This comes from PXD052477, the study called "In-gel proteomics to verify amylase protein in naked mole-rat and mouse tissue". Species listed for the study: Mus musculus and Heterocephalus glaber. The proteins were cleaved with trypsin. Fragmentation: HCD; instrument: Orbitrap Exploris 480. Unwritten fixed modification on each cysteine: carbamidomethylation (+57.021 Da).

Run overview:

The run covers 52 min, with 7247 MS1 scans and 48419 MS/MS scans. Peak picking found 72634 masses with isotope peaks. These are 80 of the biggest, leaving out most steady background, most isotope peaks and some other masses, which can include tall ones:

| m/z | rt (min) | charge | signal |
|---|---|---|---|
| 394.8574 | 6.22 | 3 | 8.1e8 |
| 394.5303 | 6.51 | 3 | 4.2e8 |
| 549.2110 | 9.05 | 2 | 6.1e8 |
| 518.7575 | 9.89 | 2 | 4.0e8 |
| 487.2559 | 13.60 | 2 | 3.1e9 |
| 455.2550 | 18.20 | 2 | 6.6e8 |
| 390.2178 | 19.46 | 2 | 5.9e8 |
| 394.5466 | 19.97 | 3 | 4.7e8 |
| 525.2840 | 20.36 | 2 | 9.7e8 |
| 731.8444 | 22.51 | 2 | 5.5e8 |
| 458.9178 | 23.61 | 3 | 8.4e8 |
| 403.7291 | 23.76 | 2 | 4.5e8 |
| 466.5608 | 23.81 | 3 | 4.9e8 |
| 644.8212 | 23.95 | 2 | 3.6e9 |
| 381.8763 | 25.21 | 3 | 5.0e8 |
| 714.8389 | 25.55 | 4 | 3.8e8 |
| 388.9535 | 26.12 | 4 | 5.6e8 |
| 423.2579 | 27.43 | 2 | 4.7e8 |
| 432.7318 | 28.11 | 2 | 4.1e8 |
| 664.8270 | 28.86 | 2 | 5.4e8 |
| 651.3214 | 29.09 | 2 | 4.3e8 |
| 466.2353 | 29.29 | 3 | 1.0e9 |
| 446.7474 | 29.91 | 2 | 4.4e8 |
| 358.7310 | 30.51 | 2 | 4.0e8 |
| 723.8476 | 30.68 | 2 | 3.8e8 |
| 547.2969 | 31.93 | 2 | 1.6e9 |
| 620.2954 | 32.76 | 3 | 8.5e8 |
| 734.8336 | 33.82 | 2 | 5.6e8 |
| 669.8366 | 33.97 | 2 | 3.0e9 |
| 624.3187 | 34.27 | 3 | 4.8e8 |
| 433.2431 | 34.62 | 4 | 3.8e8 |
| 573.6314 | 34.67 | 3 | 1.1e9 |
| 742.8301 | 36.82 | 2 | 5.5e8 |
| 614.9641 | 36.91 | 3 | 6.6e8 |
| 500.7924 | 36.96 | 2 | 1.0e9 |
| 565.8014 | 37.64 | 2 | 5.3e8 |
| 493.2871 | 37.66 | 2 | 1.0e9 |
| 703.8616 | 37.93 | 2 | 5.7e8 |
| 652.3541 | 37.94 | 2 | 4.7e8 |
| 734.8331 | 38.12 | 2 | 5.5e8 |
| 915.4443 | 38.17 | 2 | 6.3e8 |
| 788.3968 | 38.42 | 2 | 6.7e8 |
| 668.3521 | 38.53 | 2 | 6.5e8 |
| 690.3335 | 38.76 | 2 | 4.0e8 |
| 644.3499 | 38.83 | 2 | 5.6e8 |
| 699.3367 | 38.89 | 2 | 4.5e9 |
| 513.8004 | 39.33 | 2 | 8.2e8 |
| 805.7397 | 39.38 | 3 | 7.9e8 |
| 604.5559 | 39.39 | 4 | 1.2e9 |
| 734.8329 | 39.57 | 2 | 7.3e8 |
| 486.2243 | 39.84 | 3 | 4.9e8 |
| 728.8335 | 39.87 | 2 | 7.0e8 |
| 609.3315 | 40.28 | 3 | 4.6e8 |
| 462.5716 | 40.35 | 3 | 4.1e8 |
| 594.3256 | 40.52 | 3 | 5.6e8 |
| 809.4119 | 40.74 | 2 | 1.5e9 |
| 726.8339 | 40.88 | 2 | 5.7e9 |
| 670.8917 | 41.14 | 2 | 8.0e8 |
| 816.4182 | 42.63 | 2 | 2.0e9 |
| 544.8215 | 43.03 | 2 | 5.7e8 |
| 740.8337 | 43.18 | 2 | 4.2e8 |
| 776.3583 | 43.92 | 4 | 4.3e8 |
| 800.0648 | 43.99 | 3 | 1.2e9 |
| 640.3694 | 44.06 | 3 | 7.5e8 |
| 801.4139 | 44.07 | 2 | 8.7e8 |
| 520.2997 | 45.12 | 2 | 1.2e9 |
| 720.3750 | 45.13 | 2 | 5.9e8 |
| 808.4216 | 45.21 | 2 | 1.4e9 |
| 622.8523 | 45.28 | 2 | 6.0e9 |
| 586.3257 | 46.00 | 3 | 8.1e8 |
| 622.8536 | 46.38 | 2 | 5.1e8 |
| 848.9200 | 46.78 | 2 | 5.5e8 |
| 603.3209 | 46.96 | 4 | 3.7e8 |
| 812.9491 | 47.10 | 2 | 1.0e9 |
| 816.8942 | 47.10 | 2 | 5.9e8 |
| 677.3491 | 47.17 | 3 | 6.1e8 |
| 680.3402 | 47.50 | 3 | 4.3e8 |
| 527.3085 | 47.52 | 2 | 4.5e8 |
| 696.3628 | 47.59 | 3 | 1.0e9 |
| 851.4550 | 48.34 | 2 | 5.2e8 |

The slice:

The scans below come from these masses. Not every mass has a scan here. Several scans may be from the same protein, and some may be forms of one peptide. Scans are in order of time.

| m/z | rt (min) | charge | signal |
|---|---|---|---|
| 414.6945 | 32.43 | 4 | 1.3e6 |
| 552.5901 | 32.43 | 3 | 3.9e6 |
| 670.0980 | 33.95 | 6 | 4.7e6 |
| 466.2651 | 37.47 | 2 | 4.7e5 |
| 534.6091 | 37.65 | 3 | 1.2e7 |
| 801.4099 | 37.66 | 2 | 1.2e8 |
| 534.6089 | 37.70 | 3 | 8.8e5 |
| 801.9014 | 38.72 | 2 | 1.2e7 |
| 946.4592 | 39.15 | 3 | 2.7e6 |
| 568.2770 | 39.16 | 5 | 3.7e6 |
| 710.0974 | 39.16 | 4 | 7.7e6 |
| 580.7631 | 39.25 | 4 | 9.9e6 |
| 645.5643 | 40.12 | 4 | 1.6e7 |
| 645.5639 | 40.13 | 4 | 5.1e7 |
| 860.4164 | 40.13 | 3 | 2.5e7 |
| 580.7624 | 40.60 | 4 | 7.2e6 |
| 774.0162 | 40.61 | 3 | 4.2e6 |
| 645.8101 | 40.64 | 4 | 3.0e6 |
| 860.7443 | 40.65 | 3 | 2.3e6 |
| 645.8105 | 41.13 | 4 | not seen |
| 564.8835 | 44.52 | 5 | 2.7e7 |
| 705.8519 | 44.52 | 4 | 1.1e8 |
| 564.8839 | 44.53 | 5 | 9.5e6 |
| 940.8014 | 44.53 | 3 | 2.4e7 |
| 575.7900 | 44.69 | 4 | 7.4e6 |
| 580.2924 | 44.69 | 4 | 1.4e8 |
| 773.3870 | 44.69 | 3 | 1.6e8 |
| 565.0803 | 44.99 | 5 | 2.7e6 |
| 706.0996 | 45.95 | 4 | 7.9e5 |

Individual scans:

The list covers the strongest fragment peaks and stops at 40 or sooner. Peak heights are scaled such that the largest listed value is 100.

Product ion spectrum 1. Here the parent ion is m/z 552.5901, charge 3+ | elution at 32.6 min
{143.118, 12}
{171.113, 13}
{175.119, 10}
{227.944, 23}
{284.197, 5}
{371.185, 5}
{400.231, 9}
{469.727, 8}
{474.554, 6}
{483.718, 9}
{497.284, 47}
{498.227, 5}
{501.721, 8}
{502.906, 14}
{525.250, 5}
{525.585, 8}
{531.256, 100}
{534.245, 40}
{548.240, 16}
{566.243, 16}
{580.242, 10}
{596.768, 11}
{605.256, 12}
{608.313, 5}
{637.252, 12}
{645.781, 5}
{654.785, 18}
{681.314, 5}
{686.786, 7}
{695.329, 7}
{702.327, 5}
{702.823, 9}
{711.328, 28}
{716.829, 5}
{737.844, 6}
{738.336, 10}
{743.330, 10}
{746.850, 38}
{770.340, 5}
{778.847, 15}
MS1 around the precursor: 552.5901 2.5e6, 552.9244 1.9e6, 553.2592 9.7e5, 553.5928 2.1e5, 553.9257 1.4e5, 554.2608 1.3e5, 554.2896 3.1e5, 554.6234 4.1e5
What each peak is:
m/z 175.119: y1 +R
m/z 400.231: y4 +PGA
m/z 497.284: y5 +P
m/z 637.252: y11++
m/z 686.786: y12++ +V
m/z 743.330: y13++ +L
m/z 778.847: y14++ +A
m/z 171.113: b2 +VA
m/z 284.197: b3 +L
m/z 605.256: y11-CH4SO++
m/z 654.785: y12-CH4SO++
m/z 711.328: y13-CH4SO++
m/z 746.850: y14-CH4SO++
m/z 770.340: y14-NH3++
m/z 143.118: a2
m/z 531.256: parent-CH4SO+++
Peptide: VALVYGQM(ox)NEPPGAR, carrying a calcium ion in place of two protons (+37.947 Da) at an undetermined site (confidence 90%)
From: ATP synthase F(1) complex catalytic subunit beta, mitochondrial (Atp5f1b, P56480, Mus musculus)

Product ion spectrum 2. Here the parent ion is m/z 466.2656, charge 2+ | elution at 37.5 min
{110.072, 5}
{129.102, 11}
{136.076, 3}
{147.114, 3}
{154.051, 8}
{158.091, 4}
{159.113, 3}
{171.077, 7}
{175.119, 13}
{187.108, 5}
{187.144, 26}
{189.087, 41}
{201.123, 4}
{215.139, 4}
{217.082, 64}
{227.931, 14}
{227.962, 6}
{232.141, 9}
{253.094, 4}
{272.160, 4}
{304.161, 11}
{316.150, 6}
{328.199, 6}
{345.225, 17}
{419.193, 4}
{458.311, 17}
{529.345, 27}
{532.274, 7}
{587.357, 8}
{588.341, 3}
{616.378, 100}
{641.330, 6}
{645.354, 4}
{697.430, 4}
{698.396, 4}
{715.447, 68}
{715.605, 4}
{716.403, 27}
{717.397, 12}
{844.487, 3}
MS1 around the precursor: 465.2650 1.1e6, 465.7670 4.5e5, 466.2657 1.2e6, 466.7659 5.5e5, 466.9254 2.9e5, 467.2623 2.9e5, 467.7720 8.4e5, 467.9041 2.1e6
What each peak is:
m/z 175.119: y1 +R
m/z 232.141: y2 +G
m/z 345.225: y3 +L
m/z 458.311: y4 +L
m/z 529.345: y5 +A
m/z 616.378: y6 +S
m/z 715.447: y7 +V
m/z 844.487: y8 +E
m/z 217.082: b2 +SE
m/z 316.150: b3 +V
m/z 158.091: y1-NH3
m/z 328.199: y3-NH3
m/z 697.430: y7-H2O
m/z 189.087: a2
m/z 159.113: internal-VS-CO
m/z 187.108: internal-VS
m/z 272.160: internal-SAL
Peptide: SEVSALLGR (confidence 99%)
From: ATP synthase F(1) complex catalytic subunit beta, mitochondrial (Atp5f1b, P56480, Mus musculus)

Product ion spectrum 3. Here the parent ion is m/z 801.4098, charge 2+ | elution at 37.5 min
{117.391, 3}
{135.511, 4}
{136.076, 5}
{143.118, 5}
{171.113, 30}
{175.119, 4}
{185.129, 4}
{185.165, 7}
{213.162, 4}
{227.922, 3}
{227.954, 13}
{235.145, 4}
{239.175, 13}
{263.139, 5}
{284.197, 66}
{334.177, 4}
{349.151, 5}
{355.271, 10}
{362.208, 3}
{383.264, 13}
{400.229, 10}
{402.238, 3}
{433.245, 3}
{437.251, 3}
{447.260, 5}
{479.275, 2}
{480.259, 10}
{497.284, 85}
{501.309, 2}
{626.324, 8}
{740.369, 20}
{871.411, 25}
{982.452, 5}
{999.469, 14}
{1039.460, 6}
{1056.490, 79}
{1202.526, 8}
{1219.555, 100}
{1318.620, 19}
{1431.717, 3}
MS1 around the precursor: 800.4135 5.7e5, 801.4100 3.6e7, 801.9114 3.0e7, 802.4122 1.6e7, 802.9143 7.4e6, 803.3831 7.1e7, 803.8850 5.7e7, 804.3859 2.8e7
Against scan 1, this peptide measures about 53.94 Da lighter. Shared peaks include scan 1's b2, b3, y1, y4 and y5.
What each peak is:
m/z 175.119: y1 +R
m/z 400.229: y4 +PGA
m/z 497.284: y5 +P
m/z 626.324: y6 +E
m/z 740.369: y7 +N
m/z 871.411: y8 +M
m/z 999.469: y9 +Q
m/z 1056.490: y10 +G
m/z 1219.555: y11 +Y
m/z 1318.620: y12 +V
m/z 1431.717: y13 +L
m/z 171.113: b2 +VA
m/z 284.197: b3 +L
m/z 383.264: b4 +V
m/z 480.259: y5-NH3
m/z 1039.460: y10-NH3
m/z 1202.526: y11-NH3
m/z 143.118: a2
m/z 355.271: a4
m/z 185.129: internal-AL
m/z 185.165: internal-LV-CO
m/z 213.162: internal-LV
m/z 235.145: internal-VY-CO
m/z 263.139: internal-VY
m/z 349.151: internal-YGQ
m/z 433.245: internal-LVYG
m/z 447.260: internal-ALVY
m/z 136.076: imm(Y)
Peptide: VALVYGQMNEPPGAR (confidence 99%)
From: ATP synthase F(1) complex catalytic subunit beta, mitochondrial (Atp5f1b, P56480, Mus musculus)

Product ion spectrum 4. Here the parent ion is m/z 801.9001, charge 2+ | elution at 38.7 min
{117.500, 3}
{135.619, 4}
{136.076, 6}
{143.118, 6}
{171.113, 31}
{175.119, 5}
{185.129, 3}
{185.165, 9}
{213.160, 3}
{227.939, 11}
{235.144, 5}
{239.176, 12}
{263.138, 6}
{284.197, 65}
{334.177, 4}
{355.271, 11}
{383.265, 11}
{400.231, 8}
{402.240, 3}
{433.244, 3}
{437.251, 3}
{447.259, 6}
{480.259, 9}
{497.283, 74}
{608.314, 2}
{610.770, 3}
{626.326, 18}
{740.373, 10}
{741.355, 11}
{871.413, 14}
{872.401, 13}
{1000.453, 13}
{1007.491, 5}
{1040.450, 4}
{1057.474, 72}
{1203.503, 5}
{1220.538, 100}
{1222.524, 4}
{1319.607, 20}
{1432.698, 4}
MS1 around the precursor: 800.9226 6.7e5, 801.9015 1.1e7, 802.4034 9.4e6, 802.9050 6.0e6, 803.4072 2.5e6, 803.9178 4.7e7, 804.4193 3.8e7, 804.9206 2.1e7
Against scan 3, this peptide measures about 0.98 Da heavier. Shared peaks include that scan's b2, b3, b4, y1, y4, y5 and y6. Moved by the same mass: scan 3's y7 to 741.355, y8 to 872.401, y9 to 1000.453, y10 to 1057.474, y11 to 1220.538.
What each peak is:
m/z 175.119: y1 +R
m/z 400.231: y4 +PGA
m/z 497.283: y5 +P
m/z 626.326: y6 +E
m/z 741.355: y7 +N(deam)
m/z 872.401: y8 +M
m/z 1000.453: y9 +Q
m/z 1057.474: y10 +G
m/z 1220.538: y11 +Y
m/z 610.770: y11++
m/z 1319.607: y12 +V
m/z 1432.698: y13 +L
m/z 171.113: b2 +VA
m/z 284.197: b3 +L
m/z 383.265: b4 +V
m/z 480.259: y5-NH3
m/z 608.314: y6-H2O
m/z 1040.450: y10-NH3
m/z 1203.503: y11-NH3
m/z 143.118: a2
m/z 355.271: a4
m/z 185.129: internal-AL
m/z 185.165: internal-LV-CO
m/z 213.160: internal-LV
m/z 235.144: internal-VY-CO
m/z 263.138: internal-VY
m/z 433.244: internal-LVYG
m/z 447.259: internal-ALVY
m/z 136.076: imm(Y)
Peptide: VALVYGQMN(deam)EPPGAR (confidence 70%) or VALVYGQ(deam)MNEPPGAR (confidence 30%)
From: ATP synthase F(1) complex catalytic subunit beta, mitochondrial (Atp5f1b, P56480, Mus musculus)

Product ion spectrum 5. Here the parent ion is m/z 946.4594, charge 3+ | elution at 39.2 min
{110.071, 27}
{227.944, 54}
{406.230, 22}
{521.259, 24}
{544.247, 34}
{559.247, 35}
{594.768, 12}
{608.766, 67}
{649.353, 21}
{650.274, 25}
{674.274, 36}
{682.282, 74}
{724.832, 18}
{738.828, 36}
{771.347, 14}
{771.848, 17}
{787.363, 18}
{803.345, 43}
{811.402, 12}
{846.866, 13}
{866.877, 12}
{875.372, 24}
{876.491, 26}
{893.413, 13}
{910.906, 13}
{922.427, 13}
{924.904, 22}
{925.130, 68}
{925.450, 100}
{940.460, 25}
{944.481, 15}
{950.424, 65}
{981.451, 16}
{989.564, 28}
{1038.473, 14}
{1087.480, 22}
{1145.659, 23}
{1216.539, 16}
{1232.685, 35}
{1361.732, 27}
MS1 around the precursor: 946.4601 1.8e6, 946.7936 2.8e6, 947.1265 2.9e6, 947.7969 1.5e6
What each peak is:
m/z 406.230: y4
m/z 521.259: y5 +D
m/z 649.353: y6 +K
m/z 876.491: y8 +NL
m/z 989.564: y9 +I
m/z 1145.659: y11 +GV
m/z 1232.685: y12 +S
m/z 1361.732: y13 +E
m/z 944.481: y17++
m/z 559.247: b5
m/z 674.274: b6 +D
m/z 787.363: b7 +L
m/z 950.424: b8 +Y
m/z 1087.480: b9 +H
m/z 544.247: b9++
m/z 1216.539: b10 +E
m/z 608.766: b10++
m/z 682.282: b11++ +M(ox)
m/z 738.828: b12++ +I
m/z 803.345: b13++ +E
m/z 846.866: b14++ +S
m/z 875.372: b15++ +G
m/z 924.904: b16++ +V
m/z 981.451: b17++ +I
m/z 1038.473: b18++ +N
m/z 922.427: a8
m/z 925.130: parent-CH4SO+++
m/z 940.460: parent-H2O+++
m/z 110.071: imm(H)
Peptide: TREGN(deam)DLYHEM(ox)IESGVINLKDATSK (confidence 95%)
From: ATP synthase F(1) complex catalytic subunit beta, mitochondrial (Atp5f1b, P56480, Mus musculus)

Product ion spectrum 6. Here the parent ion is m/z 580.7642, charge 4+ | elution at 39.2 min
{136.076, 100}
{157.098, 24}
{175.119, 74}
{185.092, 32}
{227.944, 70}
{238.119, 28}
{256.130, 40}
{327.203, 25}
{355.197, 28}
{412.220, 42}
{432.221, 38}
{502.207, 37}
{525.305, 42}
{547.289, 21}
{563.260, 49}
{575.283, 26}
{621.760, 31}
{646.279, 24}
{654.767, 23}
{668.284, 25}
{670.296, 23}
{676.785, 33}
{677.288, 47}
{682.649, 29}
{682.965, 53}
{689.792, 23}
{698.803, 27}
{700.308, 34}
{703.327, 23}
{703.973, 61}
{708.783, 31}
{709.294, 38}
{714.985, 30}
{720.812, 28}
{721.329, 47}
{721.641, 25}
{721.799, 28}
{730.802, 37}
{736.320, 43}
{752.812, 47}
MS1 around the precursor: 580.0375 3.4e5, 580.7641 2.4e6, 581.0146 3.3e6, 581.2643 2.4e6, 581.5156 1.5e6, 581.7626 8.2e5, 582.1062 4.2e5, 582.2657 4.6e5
What each peak is:
m/z 175.119: y1 +R
m/z 432.221: y3 +QE
m/z 563.260: y4 +M
m/z 721.329: y6 +GT
m/z 752.812: y13++
m/z 525.305: b6
m/z 703.327: y6-H2O
m/z 720.812: y13-CH4SO++
m/z 238.119: internal-PSA-H2O
m/z 256.130: internal-PSA
m/z 355.197: internal-PSAV
m/z 412.220: internal-PSAVG
m/z 575.283: internal-PSAVGY
m/z 136.076: imm(Y)
Peptide: IPSAVGYQPTLATDM(ox)GTMQER and a calcium ion in place of two protons (+37.947 Da), position not fixed by the fragments (confidence 40%)
From: ATP synthase F(1) complex catalytic subunit beta, mitochondrial (Atp5f1b, P56480, Mus musculus), if the peptide is right

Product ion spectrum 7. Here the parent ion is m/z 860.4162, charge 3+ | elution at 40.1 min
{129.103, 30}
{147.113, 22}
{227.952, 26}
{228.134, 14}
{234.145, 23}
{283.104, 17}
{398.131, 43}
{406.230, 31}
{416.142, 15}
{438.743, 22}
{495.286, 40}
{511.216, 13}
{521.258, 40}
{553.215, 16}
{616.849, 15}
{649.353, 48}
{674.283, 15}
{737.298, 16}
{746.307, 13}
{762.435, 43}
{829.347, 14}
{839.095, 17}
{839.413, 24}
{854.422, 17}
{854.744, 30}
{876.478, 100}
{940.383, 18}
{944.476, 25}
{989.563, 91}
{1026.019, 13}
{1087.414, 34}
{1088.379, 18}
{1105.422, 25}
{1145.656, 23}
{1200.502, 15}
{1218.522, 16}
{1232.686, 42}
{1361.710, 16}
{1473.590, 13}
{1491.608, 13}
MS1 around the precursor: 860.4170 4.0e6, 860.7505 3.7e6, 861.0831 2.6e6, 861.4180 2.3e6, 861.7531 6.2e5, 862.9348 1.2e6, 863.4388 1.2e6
Relative to scan 5, this peptide measures about 258.13 Da lighter. Shared peaks include scan 5's y4, y5, y6, y8, y9, y11, y12 and y17++. Shifted by that mass, divided by the ion's charge: scan 5's b6 to 416.142 (b4 here), b9 to 829.347 (b7 here), b11++ to 553.215 (b9++ here), b13++ to 674.283 (b11++ here), b15++ to 746.307 (b13++ here).
What each peak is:
m/z 147.113: y1 +K
m/z 234.145: y2 +S
m/z 406.230: y4 +AT
m/z 521.258: y5 +D
m/z 649.353: y6 +K
m/z 762.435: y7 +L
m/z 876.478: y8 +N
m/z 438.743: y8++
m/z 989.563: y9 +I
m/z 495.286: y9++
m/z 1145.656: y11 +GV
m/z 1232.686: y12 +S
m/z 616.849: y12++
m/z 944.476: y17++
m/z 1026.019: y18++ +Y
m/z 416.142: b4
m/z 829.347: b7 +LYH
m/z 1105.422: b9 +EM(ox)
m/z 553.215: b9++
m/z 1218.522: b10 +I
m/z 674.283: b11++ +E
m/z 1491.608: b13 +SG
m/z 746.307: b13++
m/z 129.103: y1-H2O
m/z 283.104: b3-H2O
m/z 398.131: b4-H2O
m/z 511.216: b5-H2O
m/z 940.383: b8-H2O
m/z 1087.414: b9-H2O
m/z 1200.502: b10-H2O
m/z 1473.590: b13-H2O
m/z 737.298: b13-H2O++
m/z 854.422: parent-H2O+++
m/z 854.744: parent-NH3+++
m/z 228.134: internal-IN
Peptide: EGNDLYHEM(ox)IESGVINLKDATSK (confidence 99%)
From: ATP synthase F(1) complex catalytic subunit beta, mitochondrial (Atp5f1b, P56480, Mus musculus)

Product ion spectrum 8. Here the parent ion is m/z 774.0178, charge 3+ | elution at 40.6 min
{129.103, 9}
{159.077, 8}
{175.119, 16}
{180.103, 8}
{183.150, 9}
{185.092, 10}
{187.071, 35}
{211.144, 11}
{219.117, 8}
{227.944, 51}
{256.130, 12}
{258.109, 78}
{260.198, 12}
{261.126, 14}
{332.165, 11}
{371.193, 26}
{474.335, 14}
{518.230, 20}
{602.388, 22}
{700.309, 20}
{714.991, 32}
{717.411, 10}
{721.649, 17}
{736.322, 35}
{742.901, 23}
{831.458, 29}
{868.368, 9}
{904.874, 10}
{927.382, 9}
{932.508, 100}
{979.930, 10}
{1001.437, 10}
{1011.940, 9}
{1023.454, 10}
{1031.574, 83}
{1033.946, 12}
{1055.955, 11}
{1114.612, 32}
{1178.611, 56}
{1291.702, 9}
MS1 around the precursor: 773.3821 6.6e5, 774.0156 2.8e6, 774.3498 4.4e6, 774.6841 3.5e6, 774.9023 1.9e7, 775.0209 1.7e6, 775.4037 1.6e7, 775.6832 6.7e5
What each peak is: none
Peptide: none found

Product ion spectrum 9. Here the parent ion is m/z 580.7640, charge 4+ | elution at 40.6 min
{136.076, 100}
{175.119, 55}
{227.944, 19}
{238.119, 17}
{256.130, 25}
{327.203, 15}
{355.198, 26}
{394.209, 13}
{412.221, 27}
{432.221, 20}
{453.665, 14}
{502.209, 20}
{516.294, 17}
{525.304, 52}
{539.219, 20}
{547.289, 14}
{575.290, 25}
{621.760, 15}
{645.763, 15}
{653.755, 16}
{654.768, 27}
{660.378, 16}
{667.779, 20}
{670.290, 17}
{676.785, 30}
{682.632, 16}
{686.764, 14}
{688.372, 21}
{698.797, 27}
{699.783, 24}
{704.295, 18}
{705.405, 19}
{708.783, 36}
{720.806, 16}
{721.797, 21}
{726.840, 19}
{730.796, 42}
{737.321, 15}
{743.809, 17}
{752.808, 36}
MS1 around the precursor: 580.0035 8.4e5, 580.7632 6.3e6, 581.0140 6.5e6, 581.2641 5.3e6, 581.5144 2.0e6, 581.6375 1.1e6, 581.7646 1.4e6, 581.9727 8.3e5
What each peak is:
m/z 175.119: y1 +R
m/z 432.221: y3 +QE
m/z 737.321: y6 +GTM(ox)
m/z 653.755: y11++
m/z 704.295: y12++ +T
m/z 752.808: y13++ +P
m/z 525.304: b6
m/z 688.372: b7 +Y
m/z 621.760: y11-CH4SO++
m/z 720.806: y13-CH4SO++
m/z 743.809: y13-H2O++
m/z 238.119: internal-PSA-H2O
m/z 256.130: internal-PSA
m/z 355.198: internal-PSAV
m/z 412.221: internal-PSAVG
m/z 136.076: imm(Y)
Peptide: IPSAVGYQPTLATDMGTM(ox)QER with a calcium ion in place of two protons (+37.947 Da); the site is not settled (confidence 35%)
From: ATP synthase F(1) complex catalytic subunit beta, mitochondrial (Atp5f1b, P56480, Mus musculus), if the peptide is right

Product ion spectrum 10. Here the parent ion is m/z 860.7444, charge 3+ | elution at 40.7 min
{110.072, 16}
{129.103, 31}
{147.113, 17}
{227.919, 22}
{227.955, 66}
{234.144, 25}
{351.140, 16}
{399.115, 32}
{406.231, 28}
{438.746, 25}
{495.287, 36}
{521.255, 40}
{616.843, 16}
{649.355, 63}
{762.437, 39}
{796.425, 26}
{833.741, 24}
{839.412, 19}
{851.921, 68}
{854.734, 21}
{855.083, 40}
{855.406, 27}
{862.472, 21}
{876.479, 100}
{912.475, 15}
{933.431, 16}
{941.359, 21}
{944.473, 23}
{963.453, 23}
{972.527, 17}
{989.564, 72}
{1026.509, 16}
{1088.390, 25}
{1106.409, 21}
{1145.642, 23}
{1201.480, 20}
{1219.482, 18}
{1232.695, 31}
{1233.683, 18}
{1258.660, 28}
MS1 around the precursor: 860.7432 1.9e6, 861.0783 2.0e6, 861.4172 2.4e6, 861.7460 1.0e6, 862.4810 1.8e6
Compared with scan 7, this peptide measures about 0.98 Da heavier. The peaks in common include that scan's y8, y8++, y9, y9++, y11, y12, y12++ and y17++. Shifted by that mass: that scan's b9 to 1106.409, b10 to 1219.482.
What each peak is:
m/z 147.113: y1 +K
m/z 234.144: y2 +S
m/z 406.231: y4 +AT
m/z 521.255: y5 +D
m/z 649.355: y6 +K
m/z 762.437: y7 +L
m/z 876.479: y8 +N
m/z 438.746: y8++
m/z 989.564: y9 +I
m/z 495.287: y9++
m/z 1145.642: y11 +GV
m/z 1232.695: y12 +S
m/z 616.843: y12++
m/z 944.473: y17++
m/z 1106.409: b9
m/z 1219.482: b10 +I
m/z 129.103: y1-H2O
m/z 972.527: y9-NH3
m/z 912.475: y17-CH4SO++
m/z 399.115: b4-H2O
m/z 941.359: b8-H2O
m/z 1088.390: b9-H2O
m/z 1201.480: b10-H2O
m/z 839.412: parent-CH4SO+++
m/z 854.734: parent-H2O+++
m/z 855.083: parent-NH3+++
m/z 110.072: imm(H)
Peptide: EGN(deam)DLYHEM(ox)IESGVINLKDATSK (confidence 90%)
From: ATP synthase F(1) complex catalytic subunit beta, mitochondrial (Atp5f1b, P56480, Mus musculus)

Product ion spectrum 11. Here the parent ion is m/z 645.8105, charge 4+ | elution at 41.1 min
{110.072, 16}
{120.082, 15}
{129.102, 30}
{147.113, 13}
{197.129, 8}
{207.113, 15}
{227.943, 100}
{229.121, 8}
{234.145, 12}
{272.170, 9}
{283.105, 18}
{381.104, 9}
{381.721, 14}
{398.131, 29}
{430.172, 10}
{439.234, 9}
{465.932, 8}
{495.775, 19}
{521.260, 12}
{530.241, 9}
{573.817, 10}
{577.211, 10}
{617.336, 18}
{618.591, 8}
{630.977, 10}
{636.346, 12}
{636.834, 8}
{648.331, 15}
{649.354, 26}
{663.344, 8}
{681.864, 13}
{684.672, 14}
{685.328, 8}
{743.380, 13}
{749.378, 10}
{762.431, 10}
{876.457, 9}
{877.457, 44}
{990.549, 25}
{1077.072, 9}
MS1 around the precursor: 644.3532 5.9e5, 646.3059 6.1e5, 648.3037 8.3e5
The same neutral mass as scan 10, in a different charge state and at about the same time. A modification may sit on another residue here, which would move the fragments between the two sites. Recurring here: that scan's y1, y2, y5, y6 and y7.
What each peak is:
m/z 147.113: y1 +K
m/z 234.145: y2 +S
m/z 521.260: y5 +DAT
m/z 649.354: y6 +K
m/z 762.431: y7 +L
m/z 381.721: y7++
m/z 877.457: y8 +N(deam)
m/z 439.234: y8++
m/z 990.549: y9 +I
m/z 495.775: y9++
m/z 573.817: y11++ +GV
m/z 617.336: y12++ +S
m/z 681.864: y13++ +E
m/z 876.457: y16++ +EM(ox)I
m/z 684.672: y18+++ +YH
m/z 129.102: y1-H2O
m/z 283.105: b3-H2O
m/z 398.131: b4-H2O
m/z 229.121: internal-DL
m/z 430.172: internal-YHE
m/z 577.211: internal-YHEM(ox)
m/z 110.072: imm(H)
Peptide: EGNDLYHEM(ox)IESGVIN(deam)LKDATSK (confidence 95%)
From: ATP synthase F(1) complex catalytic subunit beta, mitochondrial (Atp5f1b, P56480, Mus musculus)

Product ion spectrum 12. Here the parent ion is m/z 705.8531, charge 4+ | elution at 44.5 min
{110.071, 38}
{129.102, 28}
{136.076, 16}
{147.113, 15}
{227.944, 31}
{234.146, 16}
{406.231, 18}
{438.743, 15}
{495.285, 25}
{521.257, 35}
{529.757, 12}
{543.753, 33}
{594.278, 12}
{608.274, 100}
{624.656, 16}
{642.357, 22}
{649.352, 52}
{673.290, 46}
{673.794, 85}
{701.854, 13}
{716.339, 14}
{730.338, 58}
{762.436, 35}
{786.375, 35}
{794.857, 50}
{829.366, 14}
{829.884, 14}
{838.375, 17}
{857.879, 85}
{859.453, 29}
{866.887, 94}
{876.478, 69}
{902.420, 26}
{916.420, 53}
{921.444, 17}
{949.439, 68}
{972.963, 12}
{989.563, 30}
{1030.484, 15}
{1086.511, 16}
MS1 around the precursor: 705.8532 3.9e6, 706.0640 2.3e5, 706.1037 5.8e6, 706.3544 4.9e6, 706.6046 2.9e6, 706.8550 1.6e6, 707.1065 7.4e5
Against scan 5, this peptide measures about 16.97 Da lighter. Recurring here: scan 5's y4, y5, y6, y8 and y9. Moved by the same mass, divided by the ion's charge: scan 5's b11++ to 673.794, b12++ to 730.338, b13++ to 794.857, b14++ to 838.375, b15++ to 866.887.
What each peak is:
m/z 147.113: y1 +K
m/z 234.146: y2 +S
m/z 406.231: y4 +AT
m/z 521.257: y5 +D
m/z 649.352: y6 +K
m/z 762.436: y7 +L
m/z 876.478: y8 +N
m/z 438.743: y8++
m/z 989.563: y9 +I
m/z 495.285: y9++
m/z 624.656: y17+++
m/z 673.290: b6
m/z 786.375: b7 +L
m/z 949.439: b8 +Y
m/z 543.753: b9++ +H
m/z 608.274: b10++ +E
m/z 673.794: b11++ +M
m/z 730.338: b12++ +I
m/z 794.857: b13++ +E
m/z 838.375: b14++ +S
m/z 866.887: b15++ +G
m/z 916.420: b16++ +V
m/z 972.963: b17++ +I
m/z 129.102: y1-H2O
m/z 859.453: y8-NH3
m/z 829.366: b14-H2O++
m/z 857.879: b15-H2O++
m/z 921.444: a8
m/z 110.071: imm(H)
m/z 136.076: imm(Y)
Peptide: TREGNDLYHEMIESGVINLKDATSK (confidence 99%)
From: ATP synthase F(1) complex catalytic subunit beta, mitochondrial (Atp5f1b, P56480, Mus musculus)

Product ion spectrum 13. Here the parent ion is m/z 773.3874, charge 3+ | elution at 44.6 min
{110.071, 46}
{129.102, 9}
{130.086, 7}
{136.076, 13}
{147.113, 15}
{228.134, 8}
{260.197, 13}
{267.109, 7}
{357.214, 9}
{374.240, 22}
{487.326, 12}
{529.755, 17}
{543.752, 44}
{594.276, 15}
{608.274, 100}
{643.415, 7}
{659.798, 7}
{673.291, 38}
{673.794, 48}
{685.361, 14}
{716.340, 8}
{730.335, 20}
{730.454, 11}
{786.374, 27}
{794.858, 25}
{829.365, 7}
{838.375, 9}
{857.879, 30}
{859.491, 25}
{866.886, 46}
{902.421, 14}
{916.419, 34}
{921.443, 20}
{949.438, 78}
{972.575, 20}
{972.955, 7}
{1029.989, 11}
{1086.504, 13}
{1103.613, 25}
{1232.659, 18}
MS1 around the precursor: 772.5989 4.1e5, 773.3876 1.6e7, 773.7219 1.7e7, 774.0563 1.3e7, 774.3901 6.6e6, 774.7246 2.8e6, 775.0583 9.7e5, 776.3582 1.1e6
Relative to scan 12, this peptide measures about 502.24 Da lighter. The peaks in common include scan 12's b11++, b12++, b13++, b14++, b15++, b16++, b17++ and y1. Moved by the same mass: that scan's y7 to 260.197 (y2 here), y8 to 374.240 (y3 here), y9 to 487.326 (y4 here).
What each peak is:
m/z 147.113: y1 +K
m/z 260.197: y2 +L
m/z 374.240: y3 +N
m/z 487.326: y4 +I
m/z 643.415: y6 +GV
m/z 859.491: y8 +ES
m/z 972.575: y9 +I
m/z 1103.613: y10 +M
m/z 1232.659: y11 +E
m/z 685.361: y12++ +H
m/z 673.291: b6
m/z 786.374: b7 +L
m/z 949.438: b8 +Y
m/z 1086.504: b9 +H
m/z 543.752: b9++
m/z 608.274: b10++ +E
m/z 673.794: b11++ +M
m/z 730.335: b12++ +I
m/z 794.858: b13++ +E
m/z 838.375: b14++ +S
m/z 866.886: b15++ +G
m/z 916.419: b16++ +V
m/z 972.955: b17++ +I
m/z 1029.989: b18++ +N
m/z 129.102: y1-H2O
m/z 130.086: y1-NH3
m/z 357.214: y3-NH3
m/z 829.365: b14-H2O++
m/z 857.879: b15-H2O++
m/z 921.443: a8
m/z 228.134: internal-IN
m/z 267.109: internal-HE
m/z 110.071: imm(H)
m/z 136.076: imm(Y)
Peptide: TREGNDLYHEMIESGVINLK (confidence 99%)
From: ATP synthase F(1) complex catalytic subunit beta, mitochondrial (Atp5f1b, P56480, Mus musculus)

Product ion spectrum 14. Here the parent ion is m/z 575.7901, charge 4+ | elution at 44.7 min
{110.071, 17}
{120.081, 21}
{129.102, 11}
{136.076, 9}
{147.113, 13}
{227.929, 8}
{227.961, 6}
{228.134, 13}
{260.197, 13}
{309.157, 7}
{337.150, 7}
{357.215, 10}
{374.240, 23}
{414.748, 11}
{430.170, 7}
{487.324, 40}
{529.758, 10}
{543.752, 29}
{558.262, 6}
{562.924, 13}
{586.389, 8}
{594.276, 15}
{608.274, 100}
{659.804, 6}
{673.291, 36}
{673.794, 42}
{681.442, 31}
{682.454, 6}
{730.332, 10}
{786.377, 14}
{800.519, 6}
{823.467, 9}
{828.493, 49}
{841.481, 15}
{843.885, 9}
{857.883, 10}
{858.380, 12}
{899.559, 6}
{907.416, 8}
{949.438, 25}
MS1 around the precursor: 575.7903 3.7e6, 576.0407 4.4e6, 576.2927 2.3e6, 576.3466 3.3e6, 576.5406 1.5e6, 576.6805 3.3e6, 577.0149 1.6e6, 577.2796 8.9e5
Relative to scan 13, this peptide measures about 18.01 Da lighter. Recurring here: that scan's b9++, b10++, b11++, b12++, y1, y2, y3 and y4. Moved by the same mass, divided by the ion's charge: scan 13's b15++ to 857.883, b16++ to 907.416, y8 to 841.481.
What each peak is:
m/z 147.113: y1 +K
m/z 260.197: y2 +L
m/z 374.240: y3 +N
m/z 487.324: y4 +I
m/z 586.389: y5 +V
m/z 841.481: y8 +ES(-h2o)G
m/z 558.262: b5
m/z 673.291: b6 +D
m/z 337.150: b6++
m/z 786.377: b7 +L
m/z 949.438: b8 +Y
m/z 543.752: b9++ +H
m/z 608.274: b10++ +E
m/z 673.794: b11++ +M
m/z 730.332: b12++ +I
m/z 857.883: b15++ +ES(-h2o)G
m/z 907.416: b16++ +V
m/z 129.102: y1-H2O
m/z 357.215: y3-NH3
m/z 823.467: y8-H2O
m/z 228.134: internal-IN
m/z 430.170: internal-YHE
m/z 110.071: imm(H)
m/z 136.076: imm(Y)
m/z 858.380: b15++ 13C
Peptide: TREGNDLYHEMIES(-h2o)GVINLK (confidence 55%) or TREGNDLYHEMIE(-h2o)SGVINLK (confidence 35%)
From: ATP synthase F(1) complex catalytic subunit beta, mitochondrial (Atp5f1b, P56480, Mus musculus)

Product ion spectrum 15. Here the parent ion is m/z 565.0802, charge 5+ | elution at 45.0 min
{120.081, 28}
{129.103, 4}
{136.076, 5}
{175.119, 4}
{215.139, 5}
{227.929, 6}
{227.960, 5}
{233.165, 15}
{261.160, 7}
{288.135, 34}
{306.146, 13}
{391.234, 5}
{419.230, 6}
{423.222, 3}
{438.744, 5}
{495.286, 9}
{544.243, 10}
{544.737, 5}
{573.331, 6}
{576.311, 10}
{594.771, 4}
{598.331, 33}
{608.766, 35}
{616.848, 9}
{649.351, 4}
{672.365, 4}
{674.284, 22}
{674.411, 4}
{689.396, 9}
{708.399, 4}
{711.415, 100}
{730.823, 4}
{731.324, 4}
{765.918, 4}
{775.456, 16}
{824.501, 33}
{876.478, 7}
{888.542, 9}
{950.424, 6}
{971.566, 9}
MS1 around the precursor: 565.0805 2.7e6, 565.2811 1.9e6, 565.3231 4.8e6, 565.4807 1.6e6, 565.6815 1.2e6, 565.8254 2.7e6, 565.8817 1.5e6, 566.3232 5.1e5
Relative to scan 12, the neutral mass is about 0.98 Da heavier. Recurring here: scan 12's y6, y8, y8++ and y9++. Shifted by that mass, divided by the ion's charge: scan 12's b8 to 950.424, b9++ to 544.243, b10++ to 608.766, b12++ to 730.823.
What each peak is:
m/z 649.351: y6
m/z 876.478: y8 +NL
m/z 438.744: y8++
m/z 495.286: y9++ +I
m/z 573.331: y11++ +GV
m/z 616.848: y12++ +S
m/z 950.424: b8
m/z 544.243: b9++ +H
m/z 608.766: b10++ +E
m/z 730.823: b12++ +MI
m/z 129.103: y1-H2O
m/z 672.365: y13-H2O++
m/z 136.076: imm(Y)
m/z 731.324: b12++ 13C
Peptide: TREGN(deam)DLYHEMIESGVINLKDATSK (confidence 80%)
From: ATP synthase F(1) complex catalytic subunit beta, mitochondrial (Atp5f1b, P56480, Mus musculus), if the peptide is right

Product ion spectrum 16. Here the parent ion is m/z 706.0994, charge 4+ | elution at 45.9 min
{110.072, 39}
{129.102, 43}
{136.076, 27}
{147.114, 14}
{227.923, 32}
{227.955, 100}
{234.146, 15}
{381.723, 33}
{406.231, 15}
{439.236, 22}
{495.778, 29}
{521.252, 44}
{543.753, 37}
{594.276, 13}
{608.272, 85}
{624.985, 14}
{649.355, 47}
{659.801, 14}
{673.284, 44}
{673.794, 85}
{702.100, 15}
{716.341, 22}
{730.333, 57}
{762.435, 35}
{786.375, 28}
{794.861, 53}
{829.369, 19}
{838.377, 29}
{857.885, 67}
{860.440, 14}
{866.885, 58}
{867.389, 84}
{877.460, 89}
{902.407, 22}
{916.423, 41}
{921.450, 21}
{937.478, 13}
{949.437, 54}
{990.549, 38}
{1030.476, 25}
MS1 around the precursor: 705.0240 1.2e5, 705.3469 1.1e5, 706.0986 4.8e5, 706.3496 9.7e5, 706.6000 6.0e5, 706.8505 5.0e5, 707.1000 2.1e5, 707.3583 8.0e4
Relative to scan 12, the neutral mass is about 0.99 Da heavier. The peaks in common include scan 12's b15++, b16++, y1, y2, y4, y5, y6 and y7. Moved by the same mass, divided by the ion's charge: that scan's y8 to 877.460, y8++ to 439.236, y9 to 990.549, y9++ to 495.778, y17+++ to 624.985.
What each peak is:
m/z 147.114: y1 +K
m/z 234.146: y2 +S
m/z 406.231: y4 +AT
m/z 521.252: y5 +D
m/z 649.355: y6 +K
m/z 762.435: y7 +L
m/z 381.723: y7++
m/z 877.460: y8 +N(deam)
m/z 439.236: y8++
m/z 990.549: y9 +I
m/z 495.778: y9++
m/z 624.985: y17+++
m/z 673.284: b6
m/z 786.375: b7 +L
m/z 949.437: b8 +Y
m/z 543.753: b9++ +H
m/z 608.272: b10++ +E
m/z 673.794: b11++ +M
m/z 730.333: b12++ +I
m/z 794.861: b13++ +E
m/z 838.377: b14++ +S
m/z 866.885: b15++ +G
m/z 916.423: b16++ +V
m/z 1030.476: b18++ +IN(deam)
m/z 129.102: y1-H2O
m/z 860.440: y8-NH3
m/z 829.369: b14-H2O++
m/z 857.885: b15-H2O++
m/z 921.450: a8
m/z 110.072: imm(H)
m/z 136.076: imm(Y)
m/z 867.389: b15++ 13C
Peptide: TREGNDLYHEMIESGVIN(deam)LKDATSK (confidence 99%)
From: ATP synthase F(1) complex catalytic subunit beta, mitochondrial (Atp5f1b, P56480, Mus musculus)

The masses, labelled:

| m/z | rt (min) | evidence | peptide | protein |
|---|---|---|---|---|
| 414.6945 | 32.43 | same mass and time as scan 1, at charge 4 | VALVYGQM(ox)NEPPGAR plus a calcium ion in place of two protons (+37.947 Da), site not determined | Atp5f1b |
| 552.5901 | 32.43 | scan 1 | VALVYGQM(ox)NEPPGAR and a calcium ion in place of two protons (+37.947 Da), position not fixed by the fragments | Atp5f1b |
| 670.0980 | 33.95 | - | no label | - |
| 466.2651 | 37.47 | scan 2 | SEVSALLGR | Atp5f1b |
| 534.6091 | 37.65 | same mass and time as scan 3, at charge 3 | VALVYGQMNEPPGAR | Atp5f1b |
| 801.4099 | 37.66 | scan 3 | VALVYGQMNEPPGAR | Atp5f1b |
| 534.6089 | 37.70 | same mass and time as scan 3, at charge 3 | VALVYGQMNEPPGAR | Atp5f1b |
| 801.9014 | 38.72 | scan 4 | VALVYGQMN(deam)EPPGAR (site uncertain) | Atp5f1b |
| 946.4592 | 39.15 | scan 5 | TREGN(deam)DLYHEM(ox)IESGVINLKDATSK | Atp5f1b |
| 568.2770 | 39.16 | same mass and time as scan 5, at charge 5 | TREGN(deam)DLYHEM(ox)IESGVINLKDATSK | Atp5f1b |
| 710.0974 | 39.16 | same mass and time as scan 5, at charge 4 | TREGN(deam)DLYHEM(ox)IESGVINLKDATSK | Atp5f1b |
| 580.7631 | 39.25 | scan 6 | IPSAVGYQPTLATDM(ox)GTMQER and a calcium ion in place of two protons (+37.947 Da), position not fixed by the fragments (only a guess) | Atp5f1b, if the peptide is right |
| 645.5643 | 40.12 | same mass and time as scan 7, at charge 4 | EGNDLYHEM(ox)IESGVINLKDATSK | Atp5f1b |
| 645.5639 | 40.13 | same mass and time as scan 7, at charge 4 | EGNDLYHEM(ox)IESGVINLKDATSK | Atp5f1b |
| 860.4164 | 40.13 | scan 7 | EGNDLYHEM(ox)IESGVINLKDATSK | Atp5f1b |
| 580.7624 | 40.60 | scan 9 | IPSAVGYQPTLATDMGTM(ox)QER, carrying a calcium ion in place of two protons (+37.947 Da) at an undetermined site (only a guess) | Atp5f1b, if the peptide is right |
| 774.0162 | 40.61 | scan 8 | no label | - |
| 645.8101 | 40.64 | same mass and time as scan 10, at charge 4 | EGN(deam)DLYHEM(ox)IESGVINLKDATSK | Atp5f1b |
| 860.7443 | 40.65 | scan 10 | EGN(deam)DLYHEM(ox)IESGVINLKDATSK | Atp5f1b |
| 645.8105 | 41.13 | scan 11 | EGNDLYHEM(ox)IESGVIN(deam)LKDATSK | Atp5f1b |
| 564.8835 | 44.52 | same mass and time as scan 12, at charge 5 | TREGNDLYHEMIESGVINLKDATSK | Atp5f1b |
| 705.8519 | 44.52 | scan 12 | TREGNDLYHEMIESGVINLKDATSK | Atp5f1b |
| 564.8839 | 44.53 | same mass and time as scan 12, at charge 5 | TREGNDLYHEMIESGVINLKDATSK | Atp5f1b |
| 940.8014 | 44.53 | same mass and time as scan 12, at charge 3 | TREGNDLYHEMIESGVINLKDATSK | Atp5f1b |
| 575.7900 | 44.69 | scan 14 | TREGNDLYHEMIES(-h2o)GVINLK (site uncertain) | Atp5f1b |
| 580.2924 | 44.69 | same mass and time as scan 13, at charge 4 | TREGNDLYHEMIESGVINLK | Atp5f1b |
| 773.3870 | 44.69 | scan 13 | TREGNDLYHEMIESGVINLK | Atp5f1b |
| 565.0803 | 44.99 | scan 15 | TREGN(deam)DLYHEMIESGVINLKDATSK (uncertain) | Atp5f1b, if the peptide is right |
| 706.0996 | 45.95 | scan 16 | TREGNDLYHEMIESGVIN(deam)LKDATSK | Atp5f1b |

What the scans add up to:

- Scans 1, 2, 3, 4, 5, 7, 10, 11, 12, 13, 14 and 16: 5 peptides of ATP synthase F(1) complex catalytic subunit beta, mitochondrial (Atp5f1b, P56480, Mus musculus). These scans cover residues 240-279 and 316-324 of its 529 residues. Scans 6, 9 and 15 may belong here too.